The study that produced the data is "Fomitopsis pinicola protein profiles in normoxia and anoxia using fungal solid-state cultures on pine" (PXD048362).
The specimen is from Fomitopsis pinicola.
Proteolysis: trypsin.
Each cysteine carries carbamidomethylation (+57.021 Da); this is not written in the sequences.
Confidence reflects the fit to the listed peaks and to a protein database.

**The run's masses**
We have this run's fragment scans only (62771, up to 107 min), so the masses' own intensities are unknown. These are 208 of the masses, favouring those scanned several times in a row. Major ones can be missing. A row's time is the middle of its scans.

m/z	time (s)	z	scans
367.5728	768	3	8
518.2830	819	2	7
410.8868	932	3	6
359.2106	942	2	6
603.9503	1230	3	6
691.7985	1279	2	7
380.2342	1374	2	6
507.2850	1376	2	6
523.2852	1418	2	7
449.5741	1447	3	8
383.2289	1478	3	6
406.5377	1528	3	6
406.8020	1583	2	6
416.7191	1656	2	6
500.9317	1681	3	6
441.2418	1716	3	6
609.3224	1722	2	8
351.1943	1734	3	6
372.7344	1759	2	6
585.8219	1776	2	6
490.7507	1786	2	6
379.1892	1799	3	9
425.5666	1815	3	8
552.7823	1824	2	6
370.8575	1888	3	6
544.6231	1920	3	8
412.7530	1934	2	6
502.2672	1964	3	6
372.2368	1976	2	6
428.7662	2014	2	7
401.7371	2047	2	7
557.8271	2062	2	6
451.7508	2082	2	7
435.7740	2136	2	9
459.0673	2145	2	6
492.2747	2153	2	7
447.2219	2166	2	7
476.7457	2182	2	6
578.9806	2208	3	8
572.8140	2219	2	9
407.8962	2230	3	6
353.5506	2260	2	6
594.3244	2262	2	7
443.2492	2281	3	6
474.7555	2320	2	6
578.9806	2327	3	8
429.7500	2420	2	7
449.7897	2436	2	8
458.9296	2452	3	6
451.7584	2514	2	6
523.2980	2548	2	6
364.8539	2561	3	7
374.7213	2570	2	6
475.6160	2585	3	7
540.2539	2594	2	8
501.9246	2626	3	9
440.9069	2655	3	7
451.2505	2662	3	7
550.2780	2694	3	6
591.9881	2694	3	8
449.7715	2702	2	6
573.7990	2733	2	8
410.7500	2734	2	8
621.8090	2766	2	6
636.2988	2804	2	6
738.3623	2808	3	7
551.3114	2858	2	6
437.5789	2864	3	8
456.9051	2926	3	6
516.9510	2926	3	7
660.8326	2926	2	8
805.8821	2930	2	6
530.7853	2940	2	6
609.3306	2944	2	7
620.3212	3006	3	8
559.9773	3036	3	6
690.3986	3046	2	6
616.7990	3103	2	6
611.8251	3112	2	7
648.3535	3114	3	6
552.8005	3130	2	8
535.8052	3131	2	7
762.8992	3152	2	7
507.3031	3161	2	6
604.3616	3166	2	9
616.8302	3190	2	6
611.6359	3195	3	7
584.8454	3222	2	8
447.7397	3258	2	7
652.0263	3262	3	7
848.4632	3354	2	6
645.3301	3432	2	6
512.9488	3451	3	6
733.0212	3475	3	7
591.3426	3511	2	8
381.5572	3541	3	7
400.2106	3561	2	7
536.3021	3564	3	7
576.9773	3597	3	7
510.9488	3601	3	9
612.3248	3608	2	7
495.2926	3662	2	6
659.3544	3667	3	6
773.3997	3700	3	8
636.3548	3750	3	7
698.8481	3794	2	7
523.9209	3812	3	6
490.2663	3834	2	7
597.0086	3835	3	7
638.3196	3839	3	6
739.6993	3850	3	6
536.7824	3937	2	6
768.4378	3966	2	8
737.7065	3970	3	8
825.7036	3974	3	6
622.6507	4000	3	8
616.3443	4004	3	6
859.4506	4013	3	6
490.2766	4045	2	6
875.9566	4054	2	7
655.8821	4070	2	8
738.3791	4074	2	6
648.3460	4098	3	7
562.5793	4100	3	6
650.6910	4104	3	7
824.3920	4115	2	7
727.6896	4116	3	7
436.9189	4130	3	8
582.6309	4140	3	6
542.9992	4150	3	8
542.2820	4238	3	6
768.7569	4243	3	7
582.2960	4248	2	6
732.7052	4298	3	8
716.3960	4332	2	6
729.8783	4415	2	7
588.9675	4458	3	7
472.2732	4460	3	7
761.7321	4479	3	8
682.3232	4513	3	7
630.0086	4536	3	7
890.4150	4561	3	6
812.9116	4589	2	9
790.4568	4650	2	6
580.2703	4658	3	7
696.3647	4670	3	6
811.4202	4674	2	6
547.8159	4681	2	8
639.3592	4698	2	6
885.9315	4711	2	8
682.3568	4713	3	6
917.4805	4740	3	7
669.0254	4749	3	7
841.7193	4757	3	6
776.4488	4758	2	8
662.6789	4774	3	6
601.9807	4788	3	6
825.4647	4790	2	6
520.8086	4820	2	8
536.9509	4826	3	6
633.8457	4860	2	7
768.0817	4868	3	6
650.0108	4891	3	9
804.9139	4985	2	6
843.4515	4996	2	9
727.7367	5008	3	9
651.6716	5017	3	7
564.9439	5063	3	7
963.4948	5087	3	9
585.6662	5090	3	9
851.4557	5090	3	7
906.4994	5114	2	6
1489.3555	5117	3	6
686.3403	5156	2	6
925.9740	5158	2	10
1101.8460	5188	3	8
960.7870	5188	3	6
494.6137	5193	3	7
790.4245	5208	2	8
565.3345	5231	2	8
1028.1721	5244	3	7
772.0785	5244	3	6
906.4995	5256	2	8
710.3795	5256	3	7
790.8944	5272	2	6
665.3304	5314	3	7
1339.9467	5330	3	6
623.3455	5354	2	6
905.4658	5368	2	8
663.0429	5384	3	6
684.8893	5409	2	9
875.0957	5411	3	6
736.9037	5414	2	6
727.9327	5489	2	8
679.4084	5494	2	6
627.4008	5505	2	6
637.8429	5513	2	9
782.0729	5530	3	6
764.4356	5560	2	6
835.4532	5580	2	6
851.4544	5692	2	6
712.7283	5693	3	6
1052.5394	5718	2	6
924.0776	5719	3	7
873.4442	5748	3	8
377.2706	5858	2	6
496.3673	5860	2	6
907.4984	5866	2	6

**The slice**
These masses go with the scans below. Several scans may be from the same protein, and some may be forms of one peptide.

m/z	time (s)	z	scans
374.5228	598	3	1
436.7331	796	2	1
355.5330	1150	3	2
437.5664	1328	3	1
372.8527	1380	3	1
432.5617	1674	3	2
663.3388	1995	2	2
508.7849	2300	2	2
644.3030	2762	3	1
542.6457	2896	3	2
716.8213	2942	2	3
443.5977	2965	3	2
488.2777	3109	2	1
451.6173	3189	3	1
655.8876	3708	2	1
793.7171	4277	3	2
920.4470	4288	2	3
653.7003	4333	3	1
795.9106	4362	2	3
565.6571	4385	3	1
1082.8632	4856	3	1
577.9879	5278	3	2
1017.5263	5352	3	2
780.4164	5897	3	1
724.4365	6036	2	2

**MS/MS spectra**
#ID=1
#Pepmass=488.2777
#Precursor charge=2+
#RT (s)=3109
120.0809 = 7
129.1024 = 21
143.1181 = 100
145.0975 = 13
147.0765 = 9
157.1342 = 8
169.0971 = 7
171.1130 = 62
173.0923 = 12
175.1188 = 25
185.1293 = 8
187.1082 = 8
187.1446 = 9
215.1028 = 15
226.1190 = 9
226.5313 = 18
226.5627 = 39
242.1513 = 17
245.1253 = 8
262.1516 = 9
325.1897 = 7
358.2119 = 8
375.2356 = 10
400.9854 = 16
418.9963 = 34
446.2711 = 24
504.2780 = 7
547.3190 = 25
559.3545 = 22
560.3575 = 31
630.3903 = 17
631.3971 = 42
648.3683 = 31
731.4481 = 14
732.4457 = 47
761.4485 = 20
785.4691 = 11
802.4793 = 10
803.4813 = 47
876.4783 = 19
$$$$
Matched peaks: {"y_1": 175.1188, "a_2": 187.1082, "b_2": 215.1028, "y_5": 547.3190, "y_6": 648.3683, "y_7": 761.4485, "y_8": 876.4783}
Top hit: VDLTSLATR
Probability correct: 99%
Protein: MICOS complex subunit MIC60 (FOMPIDRAFT_1023149, S8EEK0, Fomitopsis schrenkii)
Probable co-eluting peptide: GLATALALSR (2+), giving b_2 171.1130, b_3 242.1513, y_2 262.1516, y_3 375.2356, y_4 446.2711, y_5 559.3545, y_6 630.3903, y_8 802.4793

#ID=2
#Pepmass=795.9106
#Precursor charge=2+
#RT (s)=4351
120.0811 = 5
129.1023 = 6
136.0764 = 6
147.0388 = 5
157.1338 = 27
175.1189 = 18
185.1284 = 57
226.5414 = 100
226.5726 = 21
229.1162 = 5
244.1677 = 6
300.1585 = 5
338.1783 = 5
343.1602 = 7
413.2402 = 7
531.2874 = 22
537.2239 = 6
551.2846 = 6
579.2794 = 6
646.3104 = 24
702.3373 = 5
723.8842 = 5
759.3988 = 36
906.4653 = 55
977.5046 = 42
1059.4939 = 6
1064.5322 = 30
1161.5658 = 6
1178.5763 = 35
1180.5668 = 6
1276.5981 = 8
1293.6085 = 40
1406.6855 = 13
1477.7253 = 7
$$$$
Matched peaks: {"immonium F": 120.0811, "a_2": 157.1338, "y_1": 175.1189, "b_2": 185.1284, "internal-LD": 229.1162, "internal-LDN": 343.1602, "b_4": 413.2402, "y_4": 531.2874, "y_5": 646.3104, "y_6": 759.3988, "y_7": 906.4653, "y_8": 977.5046, "y_9": 1064.5322, "y_10": 1178.5763, "y_11": 1293.6085, "y_12": 1406.6855, "y_13": 1477.7253}
Top hit: IALDNSAFLDENIR
Probability correct: 99%
Protein: MICOS complex subunit MIC60 (FOMPIDRAFT_1023149, S8EEK0, Fomitopsis schrenkii)

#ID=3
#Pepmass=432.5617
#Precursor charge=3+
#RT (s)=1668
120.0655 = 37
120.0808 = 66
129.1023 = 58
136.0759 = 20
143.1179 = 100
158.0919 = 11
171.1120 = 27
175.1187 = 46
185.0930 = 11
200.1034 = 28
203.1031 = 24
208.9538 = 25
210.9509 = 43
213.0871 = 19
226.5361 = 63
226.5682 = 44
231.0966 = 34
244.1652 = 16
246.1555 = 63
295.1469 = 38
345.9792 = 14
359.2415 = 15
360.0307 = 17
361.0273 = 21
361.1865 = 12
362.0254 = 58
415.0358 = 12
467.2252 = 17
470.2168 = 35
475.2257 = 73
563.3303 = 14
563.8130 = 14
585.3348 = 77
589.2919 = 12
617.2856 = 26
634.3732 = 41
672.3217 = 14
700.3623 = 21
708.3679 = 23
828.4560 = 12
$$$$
Matched peaks: {"y_1-NH3": 158.0919, "y_1": 175.1187, "y_2": 246.1555, "y_3": 361.1865, "b_4": 467.2252, "y_5": 475.2257, "b_7": 708.3679}
Top hit: LSHELAGLGGDAR
Probability correct: 99%
Protein: Bacterial surface antigen (D15) domain-containing protein (FOMPIDRAFT_1025378, S8DZA4, Fomitopsis schrenkii)

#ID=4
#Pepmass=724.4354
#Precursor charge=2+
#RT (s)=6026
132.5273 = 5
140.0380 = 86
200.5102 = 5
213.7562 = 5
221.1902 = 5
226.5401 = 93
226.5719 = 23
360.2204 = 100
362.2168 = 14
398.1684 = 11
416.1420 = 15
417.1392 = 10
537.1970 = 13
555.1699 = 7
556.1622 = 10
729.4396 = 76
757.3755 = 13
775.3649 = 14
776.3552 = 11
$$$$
Matched peaks: -
Top hit: no confident match

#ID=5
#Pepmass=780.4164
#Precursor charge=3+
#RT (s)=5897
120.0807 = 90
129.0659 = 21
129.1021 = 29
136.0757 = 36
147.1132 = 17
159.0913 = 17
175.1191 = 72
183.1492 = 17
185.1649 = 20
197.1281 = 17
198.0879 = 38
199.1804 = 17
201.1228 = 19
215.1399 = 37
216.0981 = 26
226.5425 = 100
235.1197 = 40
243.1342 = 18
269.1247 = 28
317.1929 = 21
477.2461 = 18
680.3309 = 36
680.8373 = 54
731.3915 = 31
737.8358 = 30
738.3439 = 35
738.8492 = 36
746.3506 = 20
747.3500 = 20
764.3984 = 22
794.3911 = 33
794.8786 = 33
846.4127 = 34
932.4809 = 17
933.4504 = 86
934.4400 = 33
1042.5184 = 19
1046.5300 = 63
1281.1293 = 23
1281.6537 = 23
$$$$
Matched peaks: {"immonium W": 159.0913, "y_1": 175.1191, "a_2": 215.1399, "b_2": 243.1342, "y_3": 317.1929, "y_6": 731.3915, "y_7": 846.4127, "y_8": 933.4504, "y_9": 1046.5300}
Top hit: ELNQLKGPAQTLLSDWLDAAR
Probability correct: 90%
Protein: MICOS complex subunit MIC60 (FOMPIDRAFT_1023149, S8EEK0, Fomitopsis schrenkii)

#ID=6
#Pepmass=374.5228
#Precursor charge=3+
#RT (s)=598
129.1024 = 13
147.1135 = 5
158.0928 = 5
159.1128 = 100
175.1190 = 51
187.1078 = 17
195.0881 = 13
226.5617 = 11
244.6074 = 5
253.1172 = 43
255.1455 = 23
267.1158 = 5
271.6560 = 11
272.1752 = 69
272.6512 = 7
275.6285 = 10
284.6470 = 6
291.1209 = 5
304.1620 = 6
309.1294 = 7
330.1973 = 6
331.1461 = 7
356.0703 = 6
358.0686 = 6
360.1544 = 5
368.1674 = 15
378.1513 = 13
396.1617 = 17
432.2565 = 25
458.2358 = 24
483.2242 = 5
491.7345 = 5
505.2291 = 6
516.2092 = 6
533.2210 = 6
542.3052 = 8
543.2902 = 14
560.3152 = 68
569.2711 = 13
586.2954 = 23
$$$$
Matched peaks: {"y_1-NH3": 158.0928, "y_1": 175.1190, "y_4-H2O²⁺": 271.6560, "y_2": 304.1620, "y_3": 432.2565, "y_4-H2O": 542.3052, "y_4-NH3": 543.2902, "y_4": 560.3152}
Top hit: ASSTQSQKER
Probability correct: 80%
Next best: none of these (20%)
Protein: TOM13-domain-containing protein (FOMPIDRAFT_1044984, S8EKJ2, Fomitopsis schrenkii), if the peptide is right
Probable co-eluting peptide: HGNSHQGEPR (3+), giving b_2 195.0881, b_3 309.1294, b_4 396.1617, y_4 458.2358, b_5 533.2210, y_5 586.2954

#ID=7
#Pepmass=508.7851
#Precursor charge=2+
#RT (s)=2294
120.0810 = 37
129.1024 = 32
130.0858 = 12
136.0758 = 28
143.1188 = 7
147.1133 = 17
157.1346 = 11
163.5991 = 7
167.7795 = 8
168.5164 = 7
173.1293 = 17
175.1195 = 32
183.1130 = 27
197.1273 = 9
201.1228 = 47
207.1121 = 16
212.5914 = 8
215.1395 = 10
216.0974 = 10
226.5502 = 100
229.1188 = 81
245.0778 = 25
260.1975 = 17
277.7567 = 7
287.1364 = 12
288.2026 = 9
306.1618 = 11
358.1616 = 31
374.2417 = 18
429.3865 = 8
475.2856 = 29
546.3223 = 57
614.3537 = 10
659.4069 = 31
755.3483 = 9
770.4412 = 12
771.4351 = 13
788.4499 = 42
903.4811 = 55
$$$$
Matched peaks: {"y_1-H2O": 129.1024, "y_1-NH3": 130.0858, "y_1": 147.1133, "a_2": 201.1228, "internal-TN": 216.0974, "b_2": 229.1188, "internal-DE": 245.0778, "y_2": 260.1975, "internal-ATN": 287.1364, "b_3": 358.1616, "y_3": 374.2417, "y_4": 475.2856, "y_5": 546.3223, "y_6": 659.4069, "y_7-H2O": 770.4412, "y_7-NH3": 771.4351, "y_7": 788.4499, "y_8": 903.4811}
Top hit: LDELATNLK
Probability correct: 99%
Protein: MICOS complex subunit MIC60 (FOMPIDRAFT_1023149, S8EEK0, Fomitopsis schrenkii)

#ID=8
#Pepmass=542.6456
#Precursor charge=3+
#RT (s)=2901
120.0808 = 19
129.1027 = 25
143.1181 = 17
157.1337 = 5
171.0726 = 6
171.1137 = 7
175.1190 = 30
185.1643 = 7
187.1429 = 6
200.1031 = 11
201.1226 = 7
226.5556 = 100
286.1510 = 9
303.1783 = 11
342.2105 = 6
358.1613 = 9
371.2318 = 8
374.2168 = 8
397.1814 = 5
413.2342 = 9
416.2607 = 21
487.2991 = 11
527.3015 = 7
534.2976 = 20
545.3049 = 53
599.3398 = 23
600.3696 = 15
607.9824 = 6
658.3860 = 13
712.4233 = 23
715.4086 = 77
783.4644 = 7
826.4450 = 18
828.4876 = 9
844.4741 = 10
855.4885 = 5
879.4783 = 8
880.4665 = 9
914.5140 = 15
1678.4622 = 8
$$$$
Matched peaks: {"internal-GI-CO": 143.1181, "internal-GI": 171.1137, "y_1": 175.1190, "internal-AQ": 200.1031, "y_2-NH3": 286.1510, "y_2": 303.1783, "internal-EEV": 358.1613, "b_3": 371.2318, "y_7-H2O²⁺": 413.2342, "y_3": 416.2607, "y_4-H2O": 527.3015, "y_4": 545.3049, "b_5": 599.3398, "y_5": 658.3860, "b_6": 712.4233, "y_6": 715.4086, "b_7": 783.4644, "y_7-NH3": 826.4450, "y_8": 914.5140}
Top hit: LKEEVIAQGIELQR
Probability correct: 98%
Protein: MICOS complex subunit MIC60 (FOMPIDRAFT_1023149, S8EEK0, Fomitopsis schrenkii)

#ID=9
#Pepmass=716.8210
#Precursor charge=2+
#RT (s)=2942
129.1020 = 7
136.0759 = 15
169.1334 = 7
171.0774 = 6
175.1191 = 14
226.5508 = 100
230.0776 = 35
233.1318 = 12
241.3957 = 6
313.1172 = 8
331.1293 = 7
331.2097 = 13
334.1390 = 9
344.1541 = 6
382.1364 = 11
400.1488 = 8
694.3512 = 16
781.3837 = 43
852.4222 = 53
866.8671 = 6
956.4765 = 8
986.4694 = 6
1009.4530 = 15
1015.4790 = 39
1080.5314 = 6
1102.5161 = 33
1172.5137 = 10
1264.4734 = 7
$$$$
Matched peaks: {"immonium Y": 136.0759, "y_1": 175.1191, "b_2": 230.0776, "b_3-H2O": 313.1172, "y_3": 331.2097, "internal-FEG": 334.1390, "b_4-H2O": 400.1488, "y_6": 694.3512, "y_7": 781.3837, "y_8": 852.4222, "y_9": 1015.4790, "y_10": 1102.5161}
Top hit: DNTSYASSFEGVR
Probability correct: 99%
Protein: Bacterial surface antigen (D15) domain-containing protein (FOMPIDRAFT_1025378, S8DZA4, Fomitopsis schrenkii)

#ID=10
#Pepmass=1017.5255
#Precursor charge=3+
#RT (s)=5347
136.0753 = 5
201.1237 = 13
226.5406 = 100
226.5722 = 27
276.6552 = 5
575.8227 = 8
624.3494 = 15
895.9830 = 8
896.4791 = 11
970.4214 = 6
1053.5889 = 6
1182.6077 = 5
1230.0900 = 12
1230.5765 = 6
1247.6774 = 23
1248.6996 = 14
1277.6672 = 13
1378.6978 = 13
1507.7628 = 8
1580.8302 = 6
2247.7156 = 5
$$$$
Matched peaks: {"immonium Y": 136.0753, "a_2": 201.1237, "y_11²⁺": 575.8227, "y_12²⁺": 624.3494, "y_17²⁺": 895.9830, "y_17²⁺ iso1": 896.4791, "y_10": 1053.5889, "y_22²⁺": 1182.6077, "y_12": 1247.6774, "y_15": 1580.8302}
Top hit: DITSGNVYEAPLPIGFEPPPGFSRPAPPK
Probability correct: 60%
Next best: none of these (40%)
Protein: MICOS complex subunit MIC60 (FOMPIDRAFT_1023149, S8EEK0, Fomitopsis schrenkii), if the peptide is right

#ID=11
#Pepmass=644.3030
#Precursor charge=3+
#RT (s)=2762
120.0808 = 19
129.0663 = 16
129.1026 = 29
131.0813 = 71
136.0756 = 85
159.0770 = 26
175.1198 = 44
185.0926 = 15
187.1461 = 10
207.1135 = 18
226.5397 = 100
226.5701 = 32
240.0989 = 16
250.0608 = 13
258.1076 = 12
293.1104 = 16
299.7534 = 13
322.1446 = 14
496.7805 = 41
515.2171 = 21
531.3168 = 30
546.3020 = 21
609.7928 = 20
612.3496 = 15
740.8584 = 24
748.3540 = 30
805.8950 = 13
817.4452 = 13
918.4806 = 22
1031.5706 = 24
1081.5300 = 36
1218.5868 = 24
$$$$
Matched peaks: {"immonium F": 120.0808, "a_2": 131.0813, "immonium Y": 136.0756, "b_2": 159.0770, "y_1": 175.1198, "b_3": 322.1446, "y_4": 546.3020, "y_10²⁺": 609.7928, "y_12²⁺": 740.8584, "y_6": 748.3540, "y_9": 1081.5300, "y_10": 1218.5868}
Top hit: SAYEYVHSFVSDQKDR
Probability correct: 99%
Protein: MICOS complex subunit MIC60 (FOMPIDRAFT_1023149, S8EEK0, Fomitopsis schrenkii)

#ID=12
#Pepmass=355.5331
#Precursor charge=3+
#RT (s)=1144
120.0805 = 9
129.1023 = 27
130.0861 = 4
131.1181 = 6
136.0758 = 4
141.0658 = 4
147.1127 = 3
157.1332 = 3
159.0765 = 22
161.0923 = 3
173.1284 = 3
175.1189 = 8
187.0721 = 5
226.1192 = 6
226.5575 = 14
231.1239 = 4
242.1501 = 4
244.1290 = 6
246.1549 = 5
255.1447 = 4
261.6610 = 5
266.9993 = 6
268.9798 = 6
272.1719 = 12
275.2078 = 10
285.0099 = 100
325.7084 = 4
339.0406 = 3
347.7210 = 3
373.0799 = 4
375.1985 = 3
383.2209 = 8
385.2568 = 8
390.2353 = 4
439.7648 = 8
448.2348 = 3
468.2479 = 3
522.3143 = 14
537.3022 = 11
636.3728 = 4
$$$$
Matched peaks: {"a_2": 159.0765, "y_1": 175.1189, "b_2": 187.0721, "y_2-NH3": 255.1447, "y_4²⁺": 261.6610, "y_2": 272.1719, "y_5²⁺": 325.7084, "y_6²⁺": 383.2209, "y_3": 385.2568, "y_7²⁺": 439.7648, "y_4": 522.3143}
Top hit: DALDKHLPR
Probability correct: 99%
Protein: L-lactate dehydrogenase (cytochrome) (DAEQUDRAFT_700767, A0A165UDI9, Daedalea quercina)

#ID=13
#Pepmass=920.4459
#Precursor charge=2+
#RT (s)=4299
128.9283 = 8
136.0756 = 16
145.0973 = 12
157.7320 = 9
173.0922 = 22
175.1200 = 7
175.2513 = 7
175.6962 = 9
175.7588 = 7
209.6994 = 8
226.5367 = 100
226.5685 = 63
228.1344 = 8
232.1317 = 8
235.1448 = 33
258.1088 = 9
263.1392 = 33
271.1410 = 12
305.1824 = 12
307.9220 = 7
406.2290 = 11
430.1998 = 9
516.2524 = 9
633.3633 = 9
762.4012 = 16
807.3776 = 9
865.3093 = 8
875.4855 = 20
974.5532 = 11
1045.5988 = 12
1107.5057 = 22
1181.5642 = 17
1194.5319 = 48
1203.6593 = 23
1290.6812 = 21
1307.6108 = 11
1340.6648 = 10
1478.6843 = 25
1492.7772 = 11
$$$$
Matched peaks: {"immonium Y": 136.0756, "y_1": 175.1200, "a_2": 235.1448, "b_2": 263.1392, "internal-VGN": 271.1410, "b_5-NH3": 516.2524, "y_7": 807.3776, "y_9": 1107.5057, "y_10": 1194.5319, "y_11": 1307.6108, "y_13": 1478.6843}
Top hit: VYVGNLSWNTTDDSLR
Probability correct: 90%
Protein: RRM domain-containing protein (FOMPIDRAFT_1022753, S8FWH4, Fomitopsis schrenkii)

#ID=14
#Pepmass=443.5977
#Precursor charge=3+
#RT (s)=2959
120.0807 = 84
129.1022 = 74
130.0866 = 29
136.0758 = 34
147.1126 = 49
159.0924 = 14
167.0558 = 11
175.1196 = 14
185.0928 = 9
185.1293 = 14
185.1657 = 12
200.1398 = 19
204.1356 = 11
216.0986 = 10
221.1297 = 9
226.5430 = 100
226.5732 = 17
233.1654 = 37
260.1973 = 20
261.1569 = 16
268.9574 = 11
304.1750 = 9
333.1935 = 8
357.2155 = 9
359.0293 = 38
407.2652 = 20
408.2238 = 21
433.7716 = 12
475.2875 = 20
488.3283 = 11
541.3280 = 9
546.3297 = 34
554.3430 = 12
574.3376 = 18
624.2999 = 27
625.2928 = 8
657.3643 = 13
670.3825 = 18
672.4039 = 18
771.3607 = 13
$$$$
Relative to scan 7, the neutral mass is about 312.22 Da heavier. Recurring here: scan 7's y_1, y_2, y_4 and y_5. Shifted by that mass: that scan's b_2 to 541.3280 (b_5 here), b_3 to 670.3825 (b_6 here).
Matched peaks: {"y_1-H2O": 129.1022, "y_1-NH3": 130.0866, "y_1": 147.1126, "b_2": 185.1293, "y_2": 260.1973, "y_3-NH3": 357.2155, "y_4": 475.2875, "b_5": 541.3280, "y_5": 546.3297, "b_6": 670.3825}
Top hit: LAKLDELATNLK
Probability correct: 99%
Protein: MICOS complex subunit MIC60 (FOMPIDRAFT_1023149, S8EEK0, Fomitopsis schrenkii)

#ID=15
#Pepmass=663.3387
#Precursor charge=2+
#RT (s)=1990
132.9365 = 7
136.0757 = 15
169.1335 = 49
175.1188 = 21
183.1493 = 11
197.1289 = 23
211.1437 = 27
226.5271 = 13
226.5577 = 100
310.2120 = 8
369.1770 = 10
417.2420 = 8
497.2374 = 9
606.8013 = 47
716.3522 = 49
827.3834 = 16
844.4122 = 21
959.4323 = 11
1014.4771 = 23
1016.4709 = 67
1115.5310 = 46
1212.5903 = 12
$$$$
Matched peaks: {"internal-PV-CO": 169.1335, "y_1": 175.1188, "a_2": 183.1493, "internal-PV": 197.1289, "b_2": 211.1437, "b_3": 310.2120, "internal-PVGD": 369.1770, "y_3": 417.2420, "internal-PVGDQ": 497.2374, "y_11²⁺": 606.8013, "y_6": 716.3522, "y_7-NH3": 827.3834, "y_7": 844.4122, "y_8": 959.4323, "y_9": 1016.4709, "y_10": 1115.5310, "y_11": 1212.5903}
Top hit: IPVGDQPSDIER
Probability correct: 99%
Protein: Dynamin protein dnm1 (DAEQUDRAFT_670973, A0A165PVC1, Daedalea quercina)

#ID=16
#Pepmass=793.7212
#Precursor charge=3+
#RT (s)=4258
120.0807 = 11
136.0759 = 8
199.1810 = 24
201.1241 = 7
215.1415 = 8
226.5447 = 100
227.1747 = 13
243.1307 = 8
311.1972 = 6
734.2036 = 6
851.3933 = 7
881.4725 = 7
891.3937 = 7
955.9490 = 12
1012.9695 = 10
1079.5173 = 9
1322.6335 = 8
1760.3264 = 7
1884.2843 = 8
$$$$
Matched peaks: {"immonium F": 120.0807, "a_2": 199.1810, "b_2": 227.1747, "y_7": 851.3933, "y_15²⁺": 891.3937, "y_16²⁺": 955.9490, "y_9": 1079.5173, "y_11": 1322.6335}
Top hit: LLELEMEAQDKLDSQEQGFR
Probability correct: 90%
Protein: MICOS complex subunit MIC60 (FOMPIDRAFT_1023149, S8EEK0, Fomitopsis schrenkii)

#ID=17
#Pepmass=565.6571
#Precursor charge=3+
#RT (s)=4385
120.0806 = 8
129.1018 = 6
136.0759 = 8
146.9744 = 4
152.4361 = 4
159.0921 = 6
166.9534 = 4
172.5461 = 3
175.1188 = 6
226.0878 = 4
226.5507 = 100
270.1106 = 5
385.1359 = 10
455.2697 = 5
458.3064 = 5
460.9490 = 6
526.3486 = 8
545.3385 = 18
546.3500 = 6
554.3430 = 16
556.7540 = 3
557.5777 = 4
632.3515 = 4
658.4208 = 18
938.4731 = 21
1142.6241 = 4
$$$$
Matched peaks: {"y_1": 175.1188, "internal-PGDD": 385.1359, "b_4": 455.2697, "y_4": 458.3064, "y_5": 545.3385, "b_5": 554.3430, "y_6": 658.4208, "b_9": 938.4731}
Top hit: RQGLVPGDDVLSVLAR
Probability correct: 90%
Protein: MICOS complex subunit MIC60 (FOMPIDRAFT_1023149, S8EEK0, Fomitopsis schrenkii)

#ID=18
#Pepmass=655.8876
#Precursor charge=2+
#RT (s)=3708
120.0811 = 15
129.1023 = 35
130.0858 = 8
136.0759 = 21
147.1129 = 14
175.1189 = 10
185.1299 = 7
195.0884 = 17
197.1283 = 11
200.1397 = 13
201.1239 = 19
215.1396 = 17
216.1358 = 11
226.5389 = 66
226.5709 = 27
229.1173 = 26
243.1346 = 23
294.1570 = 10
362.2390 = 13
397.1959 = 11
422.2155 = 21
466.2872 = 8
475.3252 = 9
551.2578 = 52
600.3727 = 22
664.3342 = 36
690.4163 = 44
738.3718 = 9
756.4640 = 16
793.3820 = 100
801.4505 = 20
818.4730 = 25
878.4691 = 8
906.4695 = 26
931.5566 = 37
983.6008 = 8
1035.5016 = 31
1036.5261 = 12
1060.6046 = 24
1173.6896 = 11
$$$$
Matched peaks: {"y_1-H2O": 129.1023, "y_1-NH3": 130.0858, "y_1": 147.1129, "a_2": 201.1239, "y_2-H2O": 216.1358, "b_2": 229.1173, "y_6": 600.3727, "y_8": 756.4640, "b_11-NH3": 1060.6046}
Top hit: VEVNLGVPVVASK
Probability correct: 90%
Protein: Bacterial surface antigen (D15) domain-containing protein (FOMPIDRAFT_1025378, S8DZA4, Fomitopsis schrenkii)
Probable co-eluting peptide: HGVQELEIELQSQLSKK (3+), giving b_2 195.0884, b_3 294.1570, y_3 362.2390, b_4 422.2155, y_4 475.3252, b_5 551.2578, y_6 690.4163, b_7 793.3820, y_7 818.4730, b_8 906.4695, y_8 931.5566, y_10 1173.6896

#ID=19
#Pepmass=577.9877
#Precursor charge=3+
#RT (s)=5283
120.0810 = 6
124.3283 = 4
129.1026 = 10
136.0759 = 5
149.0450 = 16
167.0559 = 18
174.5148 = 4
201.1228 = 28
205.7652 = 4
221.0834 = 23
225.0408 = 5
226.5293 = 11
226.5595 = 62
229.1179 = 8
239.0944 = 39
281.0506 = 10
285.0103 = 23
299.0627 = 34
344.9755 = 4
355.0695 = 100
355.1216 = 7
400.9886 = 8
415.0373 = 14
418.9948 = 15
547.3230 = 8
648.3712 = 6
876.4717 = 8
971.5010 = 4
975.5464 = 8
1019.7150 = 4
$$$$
Against scan 1, this peptide measures about 756.40 Da heavier. Shared peaks include that scan's y_5, y_6 and y_8. Shifted by that mass: scan 1's b_2 to 971.5010 (b_9 here).
Matched peaks: {"a_2": 201.1228, "b_2": 229.1179, "y_5": 547.3230, "y_6": 648.3712, "y_8": 876.4717, "b_9": 971.5010, "y_9": 975.5464}
Top hit: DILDTAKVDLTSLATR
Probability correct: 90%
Protein: MICOS complex subunit MIC60 (FOMPIDRAFT_1023149, S8EEK0, Fomitopsis schrenkii)

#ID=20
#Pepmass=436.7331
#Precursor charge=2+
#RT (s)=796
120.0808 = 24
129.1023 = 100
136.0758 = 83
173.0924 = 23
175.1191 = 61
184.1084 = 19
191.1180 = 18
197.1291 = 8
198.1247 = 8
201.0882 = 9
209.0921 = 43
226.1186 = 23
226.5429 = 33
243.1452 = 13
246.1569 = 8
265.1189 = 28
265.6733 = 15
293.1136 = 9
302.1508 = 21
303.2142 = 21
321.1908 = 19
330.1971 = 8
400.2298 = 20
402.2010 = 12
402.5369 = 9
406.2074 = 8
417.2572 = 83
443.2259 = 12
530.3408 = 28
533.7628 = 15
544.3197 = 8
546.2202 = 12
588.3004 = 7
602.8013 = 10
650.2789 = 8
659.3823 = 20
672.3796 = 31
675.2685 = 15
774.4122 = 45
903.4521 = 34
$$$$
Matched peaks: {"a_2": 173.0924, "y_1": 175.1191, "b_2": 201.0882, "y_2": 246.1569, "y_5": 544.3197, "y_7": 672.3796}
Top hit: AEGAGQLAR
Probability correct: 90%
Protein: Bacterial surface antigen (D15) domain-containing protein (FOMPIDRAFT_1025378, S8DZA4, Fomitopsis schrenkii)
Probable co-eluting peptide: NKYEDEINKR (3+), giving b_2 243.1452, y_2 303.2142, b_3 406.2074, y_3 417.2572, y_4 530.3408, b_5 650.2789, y_5 659.3823, y_6 774.4122, y_7 903.4521

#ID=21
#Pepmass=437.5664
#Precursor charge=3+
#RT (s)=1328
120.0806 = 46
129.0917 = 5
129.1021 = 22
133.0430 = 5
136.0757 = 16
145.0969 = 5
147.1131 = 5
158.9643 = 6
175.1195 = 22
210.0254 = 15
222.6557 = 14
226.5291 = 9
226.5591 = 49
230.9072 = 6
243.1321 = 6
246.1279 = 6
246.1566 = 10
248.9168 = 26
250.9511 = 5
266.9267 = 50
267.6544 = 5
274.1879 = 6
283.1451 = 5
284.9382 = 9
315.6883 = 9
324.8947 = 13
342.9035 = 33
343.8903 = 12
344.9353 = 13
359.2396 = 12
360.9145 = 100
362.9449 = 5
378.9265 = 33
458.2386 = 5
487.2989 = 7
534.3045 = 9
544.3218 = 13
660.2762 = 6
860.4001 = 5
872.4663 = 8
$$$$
Against scan 20, this peptide measures about 438.23 Da heavier. Shared peaks include scan 20's y_1, y_2 and y_5.
Matched peaks: {"immonium F": 120.0806, "immonium Y": 136.0757, "y_1": 175.1195, "y_2": 246.1566, "a_2": 283.1451, "y_3": 359.2396, "y_4": 487.2989, "y_5": 544.3218, "y_9": 872.4663}
Top hit: FYKAEGAGQLAR
Probability correct: 99%
Protein: Bacterial surface antigen (D15) domain-containing protein (FOMPIDRAFT_1025378, S8DZA4, Fomitopsis schrenkii)

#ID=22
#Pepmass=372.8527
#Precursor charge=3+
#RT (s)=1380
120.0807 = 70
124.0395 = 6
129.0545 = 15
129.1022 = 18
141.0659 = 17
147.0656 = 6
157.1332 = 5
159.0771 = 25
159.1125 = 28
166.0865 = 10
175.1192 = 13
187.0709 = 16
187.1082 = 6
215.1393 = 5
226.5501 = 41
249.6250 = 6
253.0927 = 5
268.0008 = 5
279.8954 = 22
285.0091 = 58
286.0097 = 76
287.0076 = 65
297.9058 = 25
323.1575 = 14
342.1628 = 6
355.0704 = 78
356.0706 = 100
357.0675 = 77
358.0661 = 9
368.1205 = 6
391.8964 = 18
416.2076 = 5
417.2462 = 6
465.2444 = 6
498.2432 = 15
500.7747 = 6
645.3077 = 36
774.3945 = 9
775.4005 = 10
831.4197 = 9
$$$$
Matched peaks: {"immonium F": 120.0807, "a_2": 159.0771, "y_1": 175.1192, "b_2": 187.0709, "y_4²⁺": 249.6250, "y_5²⁺": 323.1575, "y_7²⁺": 416.2076, "y_4": 498.2432, "y_5": 645.3077, "y_7": 831.4197}
Top hit: GEVSVFGHER
Probability correct: 99%
Protein: Bacterial surface antigen (D15) domain-containing protein (FOMPIDRAFT_1025378, S8DZA4, Fomitopsis schrenkii)

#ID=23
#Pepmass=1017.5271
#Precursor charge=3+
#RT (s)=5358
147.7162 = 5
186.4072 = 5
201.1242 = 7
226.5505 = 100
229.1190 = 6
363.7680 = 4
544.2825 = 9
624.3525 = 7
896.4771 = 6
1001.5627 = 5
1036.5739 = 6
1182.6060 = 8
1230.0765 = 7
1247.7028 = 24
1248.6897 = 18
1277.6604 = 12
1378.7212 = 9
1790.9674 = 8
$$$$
Matched peaks: {"a_2": 201.1242, "b_2": 229.1190, "internal-PIGFE": 544.2825, "y_12²⁺": 624.3525, "y_20²⁺": 1036.5739, "y_12": 1247.7028, "y_17": 1790.9674}
Top hit: DITSGNVYEAPLPIGFEPPPGFSRPAPPK
Probability correct: 60%
Next best: none of these (40%)
Protein: MICOS complex subunit MIC60 (FOMPIDRAFT_1023149, S8EEK0, Fomitopsis schrenkii), if the peptide is right

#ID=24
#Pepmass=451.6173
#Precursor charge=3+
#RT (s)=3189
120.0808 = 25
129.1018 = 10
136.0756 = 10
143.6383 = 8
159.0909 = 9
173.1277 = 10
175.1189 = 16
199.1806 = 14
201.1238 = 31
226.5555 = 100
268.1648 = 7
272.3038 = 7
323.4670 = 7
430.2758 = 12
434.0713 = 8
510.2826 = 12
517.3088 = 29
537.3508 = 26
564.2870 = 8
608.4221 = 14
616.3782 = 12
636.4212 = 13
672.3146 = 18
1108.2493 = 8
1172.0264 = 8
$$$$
Matched peaks: {"y_1": 175.1189, "internal-LPG": 268.1648, "y_4": 430.2758, "y_5": 517.3088, "b_5": 537.3508, "a_6": 608.4221, "y_6": 616.3782, "b_6": 636.4212}
Top hit: RLLPGVTVSLAAR
Probability correct: 99%
Protein: Bacterial surface antigen (D15) domain-containing protein (FOMPIDRAFT_1025378, S8DZA4, Fomitopsis schrenkii)

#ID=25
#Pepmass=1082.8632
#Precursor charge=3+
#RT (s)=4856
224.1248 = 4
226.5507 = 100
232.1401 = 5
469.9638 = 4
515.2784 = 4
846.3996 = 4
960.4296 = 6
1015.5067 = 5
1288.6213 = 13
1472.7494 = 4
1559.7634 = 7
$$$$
Matched peaks: {"y_2": 232.1401, "y_7": 846.3996, "y_8": 960.4296, "b_9": 1015.5067, "y_11": 1288.6213, "y_13": 1472.7494, "b_15": 1559.7634}
Top hit: SRGFGFVTYSSGLEAQSAITNLNEQELDGR
Probability correct: 60%
Next best: none of these (40%)
Protein: RRM domain-containing protein (FOMPIDRAFT_1022753, S8FWH4, Fomitopsis schrenkii), if the peptide is right

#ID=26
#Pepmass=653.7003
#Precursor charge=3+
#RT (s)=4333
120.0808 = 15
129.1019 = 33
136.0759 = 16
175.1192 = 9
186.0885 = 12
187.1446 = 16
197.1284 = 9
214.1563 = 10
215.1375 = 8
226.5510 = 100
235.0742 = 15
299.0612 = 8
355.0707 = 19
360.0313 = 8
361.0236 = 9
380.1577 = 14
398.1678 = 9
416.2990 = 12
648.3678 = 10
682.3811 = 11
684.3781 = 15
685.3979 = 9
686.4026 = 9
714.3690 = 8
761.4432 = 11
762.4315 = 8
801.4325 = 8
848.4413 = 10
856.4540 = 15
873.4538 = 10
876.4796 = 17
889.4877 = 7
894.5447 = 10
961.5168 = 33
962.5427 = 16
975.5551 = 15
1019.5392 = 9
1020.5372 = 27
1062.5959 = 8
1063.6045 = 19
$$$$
Against scan 19, the neutral mass is about 227.14 Da heavier. Shared peaks include that scan's y_6, y_8 and y_9.
Matched peaks: {"y_1": 175.1192, "y_6": 648.3678, "b_8": 856.4540, "y_8": 876.4796, "y_9": 975.5551}
Top hit: ARDILDTAKVDLTSLATR
Probability correct: 90%
Protein: MICOS complex subunit MIC60 (FOMPIDRAFT_1023149, S8EEK0, Fomitopsis schrenkii)

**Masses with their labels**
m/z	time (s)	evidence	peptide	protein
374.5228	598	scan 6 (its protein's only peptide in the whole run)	ASSTQSQKER (uncertain)	TOM13-domain-containing protein (S8EKJ2), if the peptide is right (rests on one peptide)
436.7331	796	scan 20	AEGAGQLAR	Bacterial surface antigen (D15) domain-containing protein (S8DZA4)
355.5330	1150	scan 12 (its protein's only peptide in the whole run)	DALDKHLPR	L-lactate dehydrogenase (cytochrome) (A0A165UDI9) (rests on one peptide)
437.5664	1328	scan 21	FYKAEGAGQLAR	Bacterial surface antigen (D15) domain-containing protein (S8DZA4)
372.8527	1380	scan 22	GEVSVFGHER	Bacterial surface antigen (D15) domain-containing protein (S8DZA4)
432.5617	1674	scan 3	LSHELAGLGGDAR	Bacterial surface antigen (D15) domain-containing protein (S8DZA4)
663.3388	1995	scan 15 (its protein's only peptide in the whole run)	IPVGDQPSDIER	Dynamin protein dnm1 (A0A165PVC1) (rests on one peptide)
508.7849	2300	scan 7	LDELATNLK	MICOS complex subunit MIC60 (S8EEK0)
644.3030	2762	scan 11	SAYEYVHSFVSDQKDR	MICOS complex subunit MIC60 (S8EEK0)
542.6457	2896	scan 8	LKEEVIAQGIELQR	MICOS complex subunit MIC60 (S8EEK0)
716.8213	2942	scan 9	DNTSYASSFEGVR	Bacterial surface antigen (D15) domain-containing protein (S8DZA4)
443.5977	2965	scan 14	LAKLDELATNLK	MICOS complex subunit MIC60 (S8EEK0)
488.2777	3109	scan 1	VDLTSLATR	MICOS complex subunit MIC60 (S8EEK0)
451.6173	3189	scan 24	RLLPGVTVSLAAR	Bacterial surface antigen (D15) domain-containing protein (S8DZA4)
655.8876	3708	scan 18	VEVNLGVPVVASK	Bacterial surface antigen (D15) domain-containing protein (S8DZA4)
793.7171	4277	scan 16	LLELEMEAQDKLDSQEQGFR	MICOS complex subunit MIC60 (S8EEK0)
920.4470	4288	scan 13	VYVGNLSWNTTDDSLR	RRM domain-containing protein (S8FWH4)
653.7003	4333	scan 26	ARDILDTAKVDLTSLATR	MICOS complex subunit MIC60 (S8EEK0)
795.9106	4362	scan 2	IALDNSAFLDENIR	MICOS complex subunit MIC60 (S8EEK0)
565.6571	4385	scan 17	RQGLVPGDDVLSVLAR	MICOS complex subunit MIC60 (S8EEK0)
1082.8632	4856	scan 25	SRGFGFVTYSSGLEAQSAITNLNEQELDGR (uncertain)	RRM domain-containing protein (S8FWH4), if the peptide is right
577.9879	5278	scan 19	DILDTAKVDLTSLATR	MICOS complex subunit MIC60 (S8EEK0)
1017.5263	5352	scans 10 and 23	DITSGNVYEAPLPIGFEPPPGFSRPAPPK (uncertain)	MICOS complex subunit MIC60 (S8EEK0), if the peptide is right
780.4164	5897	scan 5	ELNQLKGPAQTLLSDWLDAAR	MICOS complex subunit MIC60 (S8EEK0)
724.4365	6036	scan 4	no label	-

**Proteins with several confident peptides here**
- Scans 1, 2, 5, 7, 8, 11, 14, 16, 17, 19 and 26: 11 peptides of MICOS complex subunit MIC60 (FOMPIDRAFT_1023149, S8EEK0, Fomitopsis schrenkii). These scans cover residues 108-123, 340-357, 384-403, 436-449, 467-478, 483-496, 602-617 and 633-653 of its 679 residues. Scans 10 and 23 may belong here too.
- Scans 3, 9, 18, 20, 21, 22 and 24: 7 peptides of Bacterial surface antigen (D15) domain-containing protein (FOMPIDRAFT_1025378, S8DZA4, Fomitopsis schrenkii). These scans cover residues 236-258, 331-368 and 483-495 of its 512 residues.